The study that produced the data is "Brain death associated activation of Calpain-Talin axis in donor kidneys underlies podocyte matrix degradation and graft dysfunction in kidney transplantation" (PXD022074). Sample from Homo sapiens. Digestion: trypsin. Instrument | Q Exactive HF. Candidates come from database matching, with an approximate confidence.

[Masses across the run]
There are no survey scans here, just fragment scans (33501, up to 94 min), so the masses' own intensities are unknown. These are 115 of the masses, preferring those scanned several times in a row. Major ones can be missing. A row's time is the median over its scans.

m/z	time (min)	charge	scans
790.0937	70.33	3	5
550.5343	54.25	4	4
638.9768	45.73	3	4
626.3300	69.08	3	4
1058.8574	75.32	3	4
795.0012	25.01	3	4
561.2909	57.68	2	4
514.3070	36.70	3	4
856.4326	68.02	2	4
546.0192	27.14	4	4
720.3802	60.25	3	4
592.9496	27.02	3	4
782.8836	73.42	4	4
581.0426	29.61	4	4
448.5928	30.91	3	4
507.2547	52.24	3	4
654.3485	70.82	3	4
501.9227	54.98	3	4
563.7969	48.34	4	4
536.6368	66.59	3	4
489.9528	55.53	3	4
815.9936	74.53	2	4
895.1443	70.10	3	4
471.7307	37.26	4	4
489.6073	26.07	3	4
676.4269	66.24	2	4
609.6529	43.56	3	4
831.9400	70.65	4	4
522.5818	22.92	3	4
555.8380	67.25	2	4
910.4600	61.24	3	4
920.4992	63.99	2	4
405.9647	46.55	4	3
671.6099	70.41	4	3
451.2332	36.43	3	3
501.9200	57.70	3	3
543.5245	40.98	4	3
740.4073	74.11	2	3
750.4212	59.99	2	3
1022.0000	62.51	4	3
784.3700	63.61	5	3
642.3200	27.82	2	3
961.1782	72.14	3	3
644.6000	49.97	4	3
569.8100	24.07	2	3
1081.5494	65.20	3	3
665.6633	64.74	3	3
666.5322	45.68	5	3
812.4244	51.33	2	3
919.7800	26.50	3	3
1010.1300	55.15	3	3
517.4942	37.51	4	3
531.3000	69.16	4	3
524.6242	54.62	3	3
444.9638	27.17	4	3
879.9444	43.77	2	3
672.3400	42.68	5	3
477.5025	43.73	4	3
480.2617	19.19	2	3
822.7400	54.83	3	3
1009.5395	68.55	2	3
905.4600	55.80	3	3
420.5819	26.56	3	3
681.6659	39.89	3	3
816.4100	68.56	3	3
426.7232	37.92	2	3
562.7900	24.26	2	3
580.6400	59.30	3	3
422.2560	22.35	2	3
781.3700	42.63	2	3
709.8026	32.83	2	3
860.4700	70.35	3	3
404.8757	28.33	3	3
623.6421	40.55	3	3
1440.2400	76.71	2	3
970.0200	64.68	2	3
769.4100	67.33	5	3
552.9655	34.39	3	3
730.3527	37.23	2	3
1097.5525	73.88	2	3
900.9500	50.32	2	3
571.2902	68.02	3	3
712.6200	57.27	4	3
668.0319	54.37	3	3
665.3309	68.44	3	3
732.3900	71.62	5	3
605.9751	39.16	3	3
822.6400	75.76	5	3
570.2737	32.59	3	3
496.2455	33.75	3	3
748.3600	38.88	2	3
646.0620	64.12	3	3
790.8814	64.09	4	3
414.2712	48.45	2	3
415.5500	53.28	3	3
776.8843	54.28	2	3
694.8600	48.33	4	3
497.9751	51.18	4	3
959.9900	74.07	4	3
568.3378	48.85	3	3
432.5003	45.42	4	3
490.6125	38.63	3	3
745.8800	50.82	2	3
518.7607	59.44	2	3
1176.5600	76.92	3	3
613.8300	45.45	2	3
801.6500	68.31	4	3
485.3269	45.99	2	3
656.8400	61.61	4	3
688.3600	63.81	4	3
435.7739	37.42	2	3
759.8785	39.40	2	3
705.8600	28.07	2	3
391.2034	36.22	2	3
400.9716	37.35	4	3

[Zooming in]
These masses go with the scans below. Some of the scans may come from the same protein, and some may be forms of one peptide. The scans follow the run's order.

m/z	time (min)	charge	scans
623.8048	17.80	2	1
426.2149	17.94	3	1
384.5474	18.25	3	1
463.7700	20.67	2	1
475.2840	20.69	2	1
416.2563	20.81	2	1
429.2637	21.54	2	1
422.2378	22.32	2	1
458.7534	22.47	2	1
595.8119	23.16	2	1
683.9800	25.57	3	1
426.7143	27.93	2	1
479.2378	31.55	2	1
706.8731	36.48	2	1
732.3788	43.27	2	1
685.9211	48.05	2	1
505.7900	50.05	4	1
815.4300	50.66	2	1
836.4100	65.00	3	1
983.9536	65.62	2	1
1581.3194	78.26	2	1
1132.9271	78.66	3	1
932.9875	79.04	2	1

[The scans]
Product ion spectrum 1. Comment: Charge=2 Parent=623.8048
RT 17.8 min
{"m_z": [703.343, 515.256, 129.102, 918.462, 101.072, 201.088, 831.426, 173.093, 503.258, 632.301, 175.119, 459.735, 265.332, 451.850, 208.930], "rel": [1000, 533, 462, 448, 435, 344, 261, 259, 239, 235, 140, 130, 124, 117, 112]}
Ranking:
  AEQSKAEEAQR [99%]
Source protein: E3 ubiquitin-protein ligase UBR2 (UBR2, Q8IWV8)
Peak identities: 101.072 imm Q | 173.093 a(2) | 175.119 y(1) | 201.088 b(2) | 459.735 y(8)++ | 503.258 y(4) | 515.256 y(9)-NH3++ | 632.301 y(5) | 703.343 y(6) | 831.426 y(7) | 918.462 y(8)

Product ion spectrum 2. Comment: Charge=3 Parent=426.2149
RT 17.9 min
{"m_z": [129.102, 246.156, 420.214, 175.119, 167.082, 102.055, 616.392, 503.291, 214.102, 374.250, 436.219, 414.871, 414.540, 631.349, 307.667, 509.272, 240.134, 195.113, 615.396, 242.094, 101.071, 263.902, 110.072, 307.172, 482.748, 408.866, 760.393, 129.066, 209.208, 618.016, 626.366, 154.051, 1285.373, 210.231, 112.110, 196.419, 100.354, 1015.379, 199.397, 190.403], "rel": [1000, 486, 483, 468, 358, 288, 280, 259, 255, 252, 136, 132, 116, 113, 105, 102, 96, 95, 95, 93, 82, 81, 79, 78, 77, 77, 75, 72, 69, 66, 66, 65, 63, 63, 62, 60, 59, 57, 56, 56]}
Ranking:
  QMKEEQEKAR [99%]
Source protein: Kinesin-like protein KIF21A (KIF21A, Q7Z4S6)
Peak identities: 101.071 a(1) | 102.055 imm E | 175.119 y(1) | 242.094 b(2)-H2O | 246.156 y(2) | 307.172 y(5)-H2O++ | 307.667 y(5)-NH3++ | 374.250 y(3) | 420.214 parent-H2O+++ | 436.219 y(7)-H2O++ | 503.291 y(4) | 509.272 y(8)++ | 631.349 y(5) | 760.393 y(6)

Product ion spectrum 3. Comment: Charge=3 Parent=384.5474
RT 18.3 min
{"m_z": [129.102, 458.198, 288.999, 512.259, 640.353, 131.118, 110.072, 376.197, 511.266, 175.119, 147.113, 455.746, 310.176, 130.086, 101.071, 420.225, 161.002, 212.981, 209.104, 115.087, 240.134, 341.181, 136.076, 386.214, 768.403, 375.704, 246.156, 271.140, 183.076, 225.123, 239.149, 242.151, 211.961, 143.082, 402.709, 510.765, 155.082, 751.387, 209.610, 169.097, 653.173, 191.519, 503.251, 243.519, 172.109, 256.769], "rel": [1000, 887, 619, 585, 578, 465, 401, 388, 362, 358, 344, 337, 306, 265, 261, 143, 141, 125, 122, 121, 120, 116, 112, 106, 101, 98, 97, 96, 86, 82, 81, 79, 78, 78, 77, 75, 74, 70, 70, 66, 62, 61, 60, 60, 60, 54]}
Ranking:
  LQAAQKEHAR [99%]
Source protein: Kinesin-like protein KIF21A (KIF21A, Q7Z4S6) (or a close relative)
Peak identities: 101.071 imm Q | 110.072 imm H | 175.119 y(1) | 225.123 b(2)-NH3 | 242.151 b(2) | 246.156 y(2) | 271.140 internal QAA | 375.704 y(6)-H2O++ | 376.197 y(6)-NH3++ | 420.225 y(7)++ | 455.746 y(8)++ | 510.765 y(9)-H2O++ | 511.266 y(9)-NH3++ | 512.259 y(4) | 640.353 y(5) | 751.387 y(6)-NH3 | 768.403 y(6)

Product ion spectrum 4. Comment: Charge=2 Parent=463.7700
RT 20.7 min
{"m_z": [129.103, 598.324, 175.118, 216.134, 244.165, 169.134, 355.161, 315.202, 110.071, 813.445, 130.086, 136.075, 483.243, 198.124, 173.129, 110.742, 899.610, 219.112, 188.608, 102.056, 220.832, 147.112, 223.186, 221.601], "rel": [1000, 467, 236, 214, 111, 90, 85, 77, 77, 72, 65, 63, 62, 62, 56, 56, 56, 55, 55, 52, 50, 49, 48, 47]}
Ranking:
  ISKPGEAPK [99%]
Source protein: E3 ubiquitin-protein ligase UBR2 (UBR2, Q8IWV8)
Peak identities: 102.056 imm E | 129.103 y(1)-H2O | 130.086 y(1)-NH3 | 147.112 y(1) | 173.129 a(2) | 244.165 y(2) | 315.202 y(3) | 355.161 internal PGEA | 598.324 y(6) | 813.445 y(8)

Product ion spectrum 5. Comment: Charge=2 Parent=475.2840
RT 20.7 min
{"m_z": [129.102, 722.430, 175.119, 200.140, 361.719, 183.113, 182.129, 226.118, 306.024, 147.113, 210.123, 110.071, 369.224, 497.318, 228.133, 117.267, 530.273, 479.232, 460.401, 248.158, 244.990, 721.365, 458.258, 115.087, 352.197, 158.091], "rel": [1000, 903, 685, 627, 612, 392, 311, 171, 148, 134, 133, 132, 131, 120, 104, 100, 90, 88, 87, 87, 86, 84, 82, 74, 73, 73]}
Ranking:
  QVPQKPPR [98%]
Source protein: Isoform 2 of Protein cordon-bleu (COBL, O75128-2)
Peak identities: 158.091 y(1)-NH3 | 175.119 y(1) | 200.140 a(2) | 210.123 b(2)-H2O | 226.118 internal PQ | 228.133 b(2) | 352.197 y(3)-NH3 | 361.719 y(6)++ | 369.224 y(3) | 497.318 y(4) | 722.430 y(6)

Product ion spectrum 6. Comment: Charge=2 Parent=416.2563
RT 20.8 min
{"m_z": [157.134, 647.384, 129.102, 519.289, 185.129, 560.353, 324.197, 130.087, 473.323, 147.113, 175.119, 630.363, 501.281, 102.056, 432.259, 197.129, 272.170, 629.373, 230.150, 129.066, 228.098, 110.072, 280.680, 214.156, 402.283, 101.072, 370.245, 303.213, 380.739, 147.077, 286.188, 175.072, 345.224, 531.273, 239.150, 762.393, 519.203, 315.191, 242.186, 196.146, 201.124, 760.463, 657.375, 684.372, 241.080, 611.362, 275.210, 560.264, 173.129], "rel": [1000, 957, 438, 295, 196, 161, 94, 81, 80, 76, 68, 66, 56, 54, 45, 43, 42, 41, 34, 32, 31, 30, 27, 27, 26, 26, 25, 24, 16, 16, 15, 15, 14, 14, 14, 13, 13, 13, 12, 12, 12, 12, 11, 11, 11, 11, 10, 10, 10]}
Ranking:
  AISSAVRK [99%]
Source protein: Fructose-1,6-bisphosphatase 1 (FBP1, P09467) (or a close relative)
Peak identities: 129.102 y(1)-H2O | 130.087 y(1)-NH3 | 147.077 internal SS-CO | 147.113 y(1) | 157.134 a(2) | 173.129 internal IS-CO | 175.072 internal SS | 185.129 b(2) | 201.124 internal IS | 272.170 y(5)-NH3++ | 280.680 y(5)++ | 286.188 y(2)-NH3 | 303.213 y(2) | 315.191 y(6)-H2O++ | 324.197 y(6)++ | 380.739 y(7)++ | 402.283 y(3) | 473.323 y(4) | 560.353 y(5) | 629.373 y(6)-H2O | 630.363 y(6)-NH3 | 647.384 y(6) | 760.463 y(7)

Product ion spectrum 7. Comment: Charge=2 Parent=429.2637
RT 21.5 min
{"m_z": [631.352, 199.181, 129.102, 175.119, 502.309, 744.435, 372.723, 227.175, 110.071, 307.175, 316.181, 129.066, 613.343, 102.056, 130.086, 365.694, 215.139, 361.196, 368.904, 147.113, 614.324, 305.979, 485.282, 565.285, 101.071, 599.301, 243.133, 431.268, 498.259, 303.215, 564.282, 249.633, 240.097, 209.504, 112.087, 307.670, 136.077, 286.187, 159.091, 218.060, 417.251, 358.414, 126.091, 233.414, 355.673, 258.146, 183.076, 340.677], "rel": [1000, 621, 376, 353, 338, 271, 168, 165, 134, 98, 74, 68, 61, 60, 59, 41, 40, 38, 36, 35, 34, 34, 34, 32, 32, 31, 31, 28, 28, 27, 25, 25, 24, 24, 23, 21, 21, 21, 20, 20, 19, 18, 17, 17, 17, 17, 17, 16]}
Ranking:
  IIEAQRK [65%]
  LLEAQKR [25%]
The evidence is split between these peptides.
Peak identities under the best match: 101.071 imm Q | 102.056 imm E | 112.087 imm R-NH3 | 129.102 y(1)-H2O | 130.086 y(1)-NH3 | 147.113 y(1) | 199.181 a(2) | 215.139 internal IE-CO | 227.175 b(2) | 243.133 internal IE | 286.187 y(2)-NH3 | 303.215 y(2) | 307.175 y(5)-H2O++ | 307.670 y(5)-NH3++ | 316.181 y(5)++ | 372.723 y(6)++ | 431.268 y(3) | 485.282 y(4)-NH3 | 502.309 y(4) | 613.343 y(5)-H2O | 614.324 y(5)-NH3 | 631.352 y(5) | 744.435 y(6)

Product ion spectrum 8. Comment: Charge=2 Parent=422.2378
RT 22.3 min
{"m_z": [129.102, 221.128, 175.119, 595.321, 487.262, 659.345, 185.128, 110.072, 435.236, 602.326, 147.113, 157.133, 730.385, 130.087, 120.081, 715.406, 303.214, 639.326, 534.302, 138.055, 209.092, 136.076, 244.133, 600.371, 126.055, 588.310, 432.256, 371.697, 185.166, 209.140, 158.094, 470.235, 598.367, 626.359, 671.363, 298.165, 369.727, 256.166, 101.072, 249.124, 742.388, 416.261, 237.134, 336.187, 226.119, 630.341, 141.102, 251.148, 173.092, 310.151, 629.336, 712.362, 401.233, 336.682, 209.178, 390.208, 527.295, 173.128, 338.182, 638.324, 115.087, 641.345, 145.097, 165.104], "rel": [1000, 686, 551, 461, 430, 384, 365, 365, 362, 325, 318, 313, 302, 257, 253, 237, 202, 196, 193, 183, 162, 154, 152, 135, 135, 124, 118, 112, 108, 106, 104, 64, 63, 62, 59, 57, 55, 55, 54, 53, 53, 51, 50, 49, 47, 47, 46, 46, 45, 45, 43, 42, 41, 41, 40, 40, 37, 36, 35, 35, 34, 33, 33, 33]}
Ranking:
  IAATPAGSR [99%]
Source protein: Protein TANC1 (TANC1, Q9C0D5)
Peak identities: 157.133 a(2) | 158.094 y(1)-NH3 | 175.119 y(1) | 185.128 b(2) | 226.119 internal PAG | 244.133 y(5)++ | 256.166 b(3) | 390.208 y(4) | 470.235 y(5)-NH3 | 487.262 y(5) | 588.310 y(6) | 659.345 y(7) | 730.385 y(8)

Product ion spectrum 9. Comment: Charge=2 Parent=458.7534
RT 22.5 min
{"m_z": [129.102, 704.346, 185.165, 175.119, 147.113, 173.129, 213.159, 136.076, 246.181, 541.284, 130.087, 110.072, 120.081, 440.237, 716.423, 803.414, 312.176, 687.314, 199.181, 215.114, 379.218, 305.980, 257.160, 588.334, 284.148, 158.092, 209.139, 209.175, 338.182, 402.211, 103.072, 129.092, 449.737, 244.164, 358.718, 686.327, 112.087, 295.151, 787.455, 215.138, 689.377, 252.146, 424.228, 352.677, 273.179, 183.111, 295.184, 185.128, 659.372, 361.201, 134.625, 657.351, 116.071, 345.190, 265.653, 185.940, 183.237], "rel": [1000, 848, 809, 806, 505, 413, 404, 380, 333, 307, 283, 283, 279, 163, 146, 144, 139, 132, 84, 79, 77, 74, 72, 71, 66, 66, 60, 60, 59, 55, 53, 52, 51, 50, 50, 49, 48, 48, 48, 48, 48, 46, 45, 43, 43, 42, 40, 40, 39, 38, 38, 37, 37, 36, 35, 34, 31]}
Ranking:
  LVYTQHR [99%]
Source protein: WD repeat-containing protein 81 (WDR81, Q562E7)
Peak identities: 110.072 imm H | 112.087 imm R-NH3 | 136.076 imm Y | 158.092 y(1)-NH3 | 175.119 y(1) | 185.165 a(2) | 213.159 b(2) | 295.151 y(2)-NH3 | 312.176 y(2) | 352.677 y(5)++ | 402.211 y(6)++ | 440.237 y(3) | 541.284 y(4) | 687.314 y(5)-NH3 | 704.346 y(5) | 803.414 y(6)

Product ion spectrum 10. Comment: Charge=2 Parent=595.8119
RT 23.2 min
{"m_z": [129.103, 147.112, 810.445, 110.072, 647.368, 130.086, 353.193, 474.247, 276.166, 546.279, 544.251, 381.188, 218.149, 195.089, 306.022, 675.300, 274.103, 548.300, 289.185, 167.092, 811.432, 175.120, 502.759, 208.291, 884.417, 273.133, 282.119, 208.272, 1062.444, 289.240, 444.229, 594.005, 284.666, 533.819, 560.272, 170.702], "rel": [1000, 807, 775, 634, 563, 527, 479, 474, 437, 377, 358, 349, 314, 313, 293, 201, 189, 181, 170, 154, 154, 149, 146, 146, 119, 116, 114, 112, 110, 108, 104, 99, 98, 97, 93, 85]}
Ranking:
  VSGHYVTSAAAK [99%]
Source protein: Cordon-bleu protein-like 1 (COBLL1, Q53SF7)
Peak identities: 110.072 imm H | 129.103 y(1)-H2O | 130.086 y(1)-NH3 | 147.112 y(1) | 167.092 internal GH-CO | 195.089 internal GH | 218.149 y(2) | 282.119 internal SGH | 289.185 y(3) | 353.193 a(4) | 381.188 b(4) | 474.247 y(9)++ | 502.759 y(10)++ | 544.251 b(5) | 546.279 y(11)++ | 548.300 y(6) | 647.368 y(7) | 810.445 y(8) | 884.417 b(9)-H2O

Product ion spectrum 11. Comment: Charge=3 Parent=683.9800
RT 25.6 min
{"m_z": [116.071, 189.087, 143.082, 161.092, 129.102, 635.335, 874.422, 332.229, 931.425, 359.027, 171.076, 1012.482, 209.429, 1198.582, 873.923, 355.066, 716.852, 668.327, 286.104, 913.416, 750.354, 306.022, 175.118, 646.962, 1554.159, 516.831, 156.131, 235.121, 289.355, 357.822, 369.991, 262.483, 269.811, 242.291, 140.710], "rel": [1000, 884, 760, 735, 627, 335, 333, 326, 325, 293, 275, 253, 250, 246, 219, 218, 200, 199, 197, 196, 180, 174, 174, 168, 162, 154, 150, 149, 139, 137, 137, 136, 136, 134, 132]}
Ranking:
  STDGQEPHSVVYDTSN(deam)GKK [98%]
Source protein: Cordon-bleu protein-like 1 (COBLL1, Q53SF7)
Peak identities: 129.102 y(1)-H2O | 161.092 a(2) | 171.076 b(2)-H2O | 189.087 b(2) | 286.104 b(3)-H2O | 332.229 y(3) | 635.335 y(6) | 668.327 y(12)++ | 716.852 y(13)++ | 750.354 y(7) | 873.923 y(16)++ | 874.422 y(16)++ 13C | 913.416 y(8) | 931.425 y(17)++ | 1012.482 y(9) | 1198.582 y(11)

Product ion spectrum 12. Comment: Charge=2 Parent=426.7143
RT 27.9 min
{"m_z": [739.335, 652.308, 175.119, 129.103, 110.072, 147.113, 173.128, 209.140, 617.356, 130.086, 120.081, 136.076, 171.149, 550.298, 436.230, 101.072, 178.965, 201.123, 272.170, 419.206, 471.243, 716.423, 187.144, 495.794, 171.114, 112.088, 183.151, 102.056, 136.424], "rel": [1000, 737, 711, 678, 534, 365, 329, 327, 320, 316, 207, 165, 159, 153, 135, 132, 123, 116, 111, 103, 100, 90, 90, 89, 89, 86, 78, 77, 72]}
Ranking:
  LSSENFR [90%]
Source protein: WD repeat-containing protein 81 (WDR81, Q562E7)
Peak identities: 102.056 imm E | 112.088 imm R-NH3 | 120.081 imm F | 173.128 a(2) | 175.119 y(1) | 201.123 b(2) | 419.206 y(3)-NH3 | 436.230 y(3) | 652.308 y(5) | 739.335 y(6)

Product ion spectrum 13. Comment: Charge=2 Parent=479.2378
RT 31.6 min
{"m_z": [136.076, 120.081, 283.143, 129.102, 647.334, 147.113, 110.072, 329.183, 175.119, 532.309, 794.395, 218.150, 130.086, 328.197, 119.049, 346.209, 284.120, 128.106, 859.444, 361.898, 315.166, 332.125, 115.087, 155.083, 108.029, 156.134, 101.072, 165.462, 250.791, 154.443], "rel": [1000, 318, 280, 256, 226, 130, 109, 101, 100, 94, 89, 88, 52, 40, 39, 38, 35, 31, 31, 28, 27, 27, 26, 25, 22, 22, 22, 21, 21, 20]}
Ranking:
  YFDSVQAK [99%]
Source protein: E3 ubiquitin-protein ligase UBR2 (UBR2, Q8IWV8)
Peak identities: 101.072 imm Q | 120.081 imm F | 129.102 y(1)-H2O | 130.086 y(1)-NH3 | 136.076 imm Y | 147.113 y(1) | 218.150 y(2) | 283.143 a(2) | 315.166 y(6)-H2O++ | 328.197 y(3)-H2O | 329.183 y(3)-NH3 | 346.209 y(3) | 532.309 y(5) | 647.334 y(6) | 794.395 y(7)

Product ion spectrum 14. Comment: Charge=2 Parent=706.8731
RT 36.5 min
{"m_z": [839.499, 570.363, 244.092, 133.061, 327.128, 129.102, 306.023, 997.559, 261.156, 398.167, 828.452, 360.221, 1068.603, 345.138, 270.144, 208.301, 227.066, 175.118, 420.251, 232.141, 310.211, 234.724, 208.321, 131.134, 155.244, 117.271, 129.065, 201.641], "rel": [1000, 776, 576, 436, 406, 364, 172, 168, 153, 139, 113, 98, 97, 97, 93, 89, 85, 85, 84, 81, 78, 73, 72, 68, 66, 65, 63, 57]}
Ranking:
  DQTASAPATPLVNK [99%]
Source protein: Cordon-bleu protein-like 1 (COBLL1, Q53SF7)
Peak identities: 129.102 y(1)-H2O | 227.066 b(2)-NH3 | 244.092 b(2) | 261.156 y(2) | 270.144 internal PAT | 310.211 internal PLV | 327.128 b(3)-H2O | 345.138 b(3) | 360.221 y(3) | 398.167 b(4)-H2O | 420.251 y(8)++ | 570.363 y(5) | 839.499 y(8) | 997.559 y(10) | 1068.603 y(11)

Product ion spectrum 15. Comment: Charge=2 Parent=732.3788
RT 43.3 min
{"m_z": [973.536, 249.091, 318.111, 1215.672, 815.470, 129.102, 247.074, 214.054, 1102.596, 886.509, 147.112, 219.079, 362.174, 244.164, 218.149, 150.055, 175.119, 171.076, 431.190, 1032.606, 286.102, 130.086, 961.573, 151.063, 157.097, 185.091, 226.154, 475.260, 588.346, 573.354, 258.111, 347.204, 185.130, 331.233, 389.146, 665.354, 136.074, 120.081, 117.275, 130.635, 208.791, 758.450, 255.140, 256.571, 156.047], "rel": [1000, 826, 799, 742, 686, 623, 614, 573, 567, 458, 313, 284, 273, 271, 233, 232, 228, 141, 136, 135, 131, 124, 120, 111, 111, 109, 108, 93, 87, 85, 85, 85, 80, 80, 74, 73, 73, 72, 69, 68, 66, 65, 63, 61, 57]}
Ranking:
  TM(ox)LESAGGLIQTAR [99%]
Source protein: Talin-1 (TLN1, Q9Y490)
Peak identities: 175.119 y(1) | 185.091 b(2)-CH4SO | 249.091 b(2) | 347.204 y(3) | 362.174 b(3) | 475.260 y(4) | 588.346 y(5) | 758.450 y(7) | 815.470 y(8) | 886.509 y(9) | 973.536 y(10) | 1102.596 y(11) | 1215.672 y(12)

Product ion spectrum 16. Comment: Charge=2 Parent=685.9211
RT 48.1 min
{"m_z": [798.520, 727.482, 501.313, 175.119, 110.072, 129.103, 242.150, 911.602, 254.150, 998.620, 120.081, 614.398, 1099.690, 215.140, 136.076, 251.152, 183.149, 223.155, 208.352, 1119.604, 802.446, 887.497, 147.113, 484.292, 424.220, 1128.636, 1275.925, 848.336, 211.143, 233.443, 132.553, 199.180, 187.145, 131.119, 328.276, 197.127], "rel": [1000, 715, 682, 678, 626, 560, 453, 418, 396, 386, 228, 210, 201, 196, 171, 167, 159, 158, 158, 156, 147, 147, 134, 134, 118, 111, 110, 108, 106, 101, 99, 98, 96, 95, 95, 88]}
Ranking:
  GTLTSLALLPTKR [99%]
Source protein: WD repeat-containing protein 81 (WDR81, Q562E7)
Peak identities: 175.119 y(1) | 183.149 internal LP-CO | 187.145 internal TL-CO | 197.127 internal TL-H2O | 211.143 internal LP | 215.140 internal TL | 254.150 b(3)-H2O | 484.292 y(4)-NH3 | 501.313 y(4) | 614.398 y(5) | 727.482 y(6) | 798.520 y(7) | 911.602 y(8) | 1099.690 y(10)

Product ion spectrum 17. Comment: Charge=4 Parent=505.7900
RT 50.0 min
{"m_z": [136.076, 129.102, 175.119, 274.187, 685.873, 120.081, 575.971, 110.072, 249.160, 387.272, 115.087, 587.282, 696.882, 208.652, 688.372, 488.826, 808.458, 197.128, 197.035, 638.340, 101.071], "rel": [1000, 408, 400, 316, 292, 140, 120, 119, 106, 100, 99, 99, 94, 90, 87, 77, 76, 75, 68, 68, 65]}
Ranking: unidentified

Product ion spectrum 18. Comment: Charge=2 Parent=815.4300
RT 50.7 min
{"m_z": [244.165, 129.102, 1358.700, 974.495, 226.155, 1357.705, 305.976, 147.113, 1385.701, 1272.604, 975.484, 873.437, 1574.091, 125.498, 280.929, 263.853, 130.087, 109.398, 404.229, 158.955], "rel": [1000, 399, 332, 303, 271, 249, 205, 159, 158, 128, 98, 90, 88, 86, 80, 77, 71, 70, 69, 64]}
Ranking:
  KFRLEAPDADELPK as its M+1 isotope [60%]
Source protein: Aconitate hydratase, mitochondrial (ACO2, Q99798), if the peptide is right
Peak identities: 129.102 y(1)-H2O | 130.087 y(1)-NH3 | 147.113 y(1) | 226.155 y(2)-H2O | 244.165 y(2) | 1272.604 b(11) | 1357.705 a(12) | 1358.700 a(12) 13C | 1385.701 b(12)

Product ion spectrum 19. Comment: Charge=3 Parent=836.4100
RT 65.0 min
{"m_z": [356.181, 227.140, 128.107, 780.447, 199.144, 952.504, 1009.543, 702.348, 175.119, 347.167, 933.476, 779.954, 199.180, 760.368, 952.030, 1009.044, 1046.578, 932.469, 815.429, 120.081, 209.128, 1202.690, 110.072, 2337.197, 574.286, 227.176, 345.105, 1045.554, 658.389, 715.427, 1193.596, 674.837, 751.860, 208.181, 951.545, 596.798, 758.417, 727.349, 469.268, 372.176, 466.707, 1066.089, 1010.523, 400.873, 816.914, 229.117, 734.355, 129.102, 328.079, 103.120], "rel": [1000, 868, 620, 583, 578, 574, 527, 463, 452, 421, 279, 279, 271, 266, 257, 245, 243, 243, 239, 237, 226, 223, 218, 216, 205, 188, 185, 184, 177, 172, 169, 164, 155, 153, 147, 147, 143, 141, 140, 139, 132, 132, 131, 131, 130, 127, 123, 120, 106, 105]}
Ranking: unknown

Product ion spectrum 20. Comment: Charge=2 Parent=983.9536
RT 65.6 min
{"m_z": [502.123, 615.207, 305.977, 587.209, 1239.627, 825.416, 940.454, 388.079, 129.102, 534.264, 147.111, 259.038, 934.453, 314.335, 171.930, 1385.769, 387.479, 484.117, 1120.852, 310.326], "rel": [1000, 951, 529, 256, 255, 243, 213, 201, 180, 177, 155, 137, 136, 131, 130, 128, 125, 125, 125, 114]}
Ranking:
  C(pyrocam)DENILWLDYKNIC(cam)K [75%]
Source protein: Pyruvate kinase PKM (PKM, P14618), if the peptide is right
Peak identities: 129.102 y(1)-H2O | 147.111 y(1) | 259.038 b(2) | 388.079 b(3) | 484.117 b(4)-H2O | 502.123 b(4) | 534.264 y(4) | 587.209 a(5) | 615.207 b(5) | 825.416 y(6) | 940.454 y(7) | 1239.627 y(9)

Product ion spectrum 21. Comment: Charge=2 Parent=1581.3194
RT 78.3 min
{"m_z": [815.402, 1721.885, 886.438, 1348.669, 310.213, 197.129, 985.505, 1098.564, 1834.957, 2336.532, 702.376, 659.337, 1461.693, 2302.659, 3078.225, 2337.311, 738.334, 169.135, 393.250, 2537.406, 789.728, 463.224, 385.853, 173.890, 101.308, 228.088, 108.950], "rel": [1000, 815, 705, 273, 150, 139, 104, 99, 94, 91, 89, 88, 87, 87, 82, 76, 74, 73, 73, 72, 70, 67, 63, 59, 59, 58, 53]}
Ranking:
  LYGEPVLTYQYLPYISYLVAPGSASGPSR [90%]
Source protein: WD repeat-containing protein 81 (WDR81, Q562E7)
Peak identities: 169.135 internal PV-CO | 197.129 internal PV | 310.213 internal PVL | 463.224 b(4) | 659.337 b(6) | 815.402 y(9) | 886.438 y(10) | 985.505 y(11) | 1348.669 y(14) | 1721.885 y(17) | 1834.957 y(18)

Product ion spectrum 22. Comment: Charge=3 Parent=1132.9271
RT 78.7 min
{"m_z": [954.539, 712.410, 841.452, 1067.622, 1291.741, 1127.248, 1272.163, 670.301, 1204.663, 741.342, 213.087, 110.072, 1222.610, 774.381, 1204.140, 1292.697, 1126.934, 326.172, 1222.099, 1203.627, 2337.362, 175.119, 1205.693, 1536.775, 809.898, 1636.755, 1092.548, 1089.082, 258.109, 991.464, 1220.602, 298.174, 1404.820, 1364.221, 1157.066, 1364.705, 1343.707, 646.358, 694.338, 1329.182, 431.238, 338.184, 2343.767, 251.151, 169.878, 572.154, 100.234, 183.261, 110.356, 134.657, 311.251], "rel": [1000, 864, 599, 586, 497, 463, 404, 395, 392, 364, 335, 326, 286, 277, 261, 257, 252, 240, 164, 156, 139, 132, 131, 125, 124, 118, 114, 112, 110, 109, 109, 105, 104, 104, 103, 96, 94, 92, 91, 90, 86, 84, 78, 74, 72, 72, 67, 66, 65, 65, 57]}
Ranking:
  (+26)-EGISQEALHTQMLTAVQEISHLIEPLANAAR [90%]
Source protein: Talin-1 (TLN1, Q9Y490)
Peak identities: 110.072 imm H | 175.119 y(1) | 213.087 b(2) | 251.151 internal LH | 258.109 internal QE | 298.174 a(3) | 326.172 b(3) | 338.184 internal ISH | 431.238 y(4) | 646.358 y(12)++ | 670.301 b(6) | 712.410 y(7) | 741.342 b(7) | 774.381 b(14)-H2O++ | 809.898 b(15)-H2O++ | 841.452 y(8) | 954.539 y(9) | 1067.622 y(10) | 1089.082 y(20)++ | 1092.548 b(10) | 1126.934 parent-H2O+++ | 1127.248 parent-NH3+++ | 1157.066 b(21)-NH3++ | 1203.627 y(22)++ | 1204.663 y(11) | 1220.602 b(11) | 1222.099 b(22)++ | 1222.610 b(22)++ 13C | 1272.163 y(23)++ | 1364.221 y(25)++ | 1404.820 y(13)

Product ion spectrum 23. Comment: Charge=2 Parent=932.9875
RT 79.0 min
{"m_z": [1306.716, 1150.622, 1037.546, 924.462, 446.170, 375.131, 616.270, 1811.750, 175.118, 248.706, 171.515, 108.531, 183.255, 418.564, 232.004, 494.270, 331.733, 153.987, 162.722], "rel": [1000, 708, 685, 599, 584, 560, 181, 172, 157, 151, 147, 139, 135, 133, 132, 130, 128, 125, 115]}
Ranking:
  DMQALGVLLAEMVFATR [99%]
Source protein: WD repeat-containing protein 81 (WDR81, Q562E7)
Peak identities: 175.118 y(1) | 375.131 b(3) | 446.170 b(4) | 494.270 y(4) | 616.270 b(6) | 924.462 y(8) | 1037.546 y(9) | 1150.622 y(10) | 1306.716 y(12)

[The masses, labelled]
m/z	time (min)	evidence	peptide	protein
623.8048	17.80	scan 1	AEQSKAEEAQR	UBR2
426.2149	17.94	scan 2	QMKEEQEKAR	KIF21A
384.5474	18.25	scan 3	LQAAQKEHAR	KIF21A (or a close relative)
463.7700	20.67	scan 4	ISKPGEAPK	UBR2
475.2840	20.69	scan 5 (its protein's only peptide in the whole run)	QVPQKPPR	COBL (rests on one peptide)
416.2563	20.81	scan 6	AISSAVRK	FBP1 (or a close relative)
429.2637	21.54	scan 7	IIEAQRK (uncertain)	-
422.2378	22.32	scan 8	IAATPAGSR	TANC1
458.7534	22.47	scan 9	LVYTQHR	WDR81
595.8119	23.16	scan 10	VSGHYVTSAAAK	COBLL1
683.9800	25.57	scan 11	STDGQEPHSVVYDTSN(deam)GKK	COBLL1
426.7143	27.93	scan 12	LSSENFR	WDR81
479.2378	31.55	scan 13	YFDSVQAK	UBR2
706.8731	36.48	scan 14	DQTASAPATPLVNK	COBLL1
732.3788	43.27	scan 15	TM(ox)LESAGGLIQTAR	TLN1
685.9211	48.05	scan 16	GTLTSLALLPTKR	WDR81
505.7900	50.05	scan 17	unlabelled	-
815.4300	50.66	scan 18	KFRLEAPDADELPK as its M+1 isotope (uncertain)	ACO2, if the peptide is right
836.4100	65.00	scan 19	unlabelled	-
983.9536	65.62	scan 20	C(pyrocam)DENILWLDYKNIC(cam)K (uncertain)	PKM, if the peptide is right
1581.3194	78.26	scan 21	LYGEPVLTYQYLPYISYLVAPGSASGPSR	WDR81
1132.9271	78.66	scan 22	(+26)-EGISQEALHTQMLTAVQEISHLIEPLANAAR	TLN1
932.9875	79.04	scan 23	DMQALGVLLAEMVFATR	WDR81

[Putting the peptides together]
- Scans 1, 4 and 13: 3 peptides of E3 ubiquitin-protein ligase UBR2 (UBR2, Q8IWV8). These scans cover residues 851-861, 956-964 and 1180-1187 of its 1755 residues.
- Scans 2 and 3: 2 peptides of Kinesin-like protein KIF21A (KIF21A, Q7Z4S6). These scans cover residues 735-744 and 776-785 of its 1674 residues. 1 of the peptides could also come from a close relative.
- Scans 9, 12, 16, 21 and 23: 5 peptides of WD repeat-containing protein 81 (WDR81, Q562E7). These scans cover residues 770-786, 1305-1333, 1691-1697 and 1907-1926 of its 1941 residues.
- Scans 10, 11 and 14: 3 peptides of Cordon-bleu protein-like 1 (COBLL1, Q53SF7). These scans cover residues 252-265, 483-501 and 875-886 of its 1128 residues.
- Scans 15 and 22: 2 peptides of Talin-1 (TLN1, Q9Y490). These scans cover residues 1605-1618 and 1691-1721 of its 2541 residues.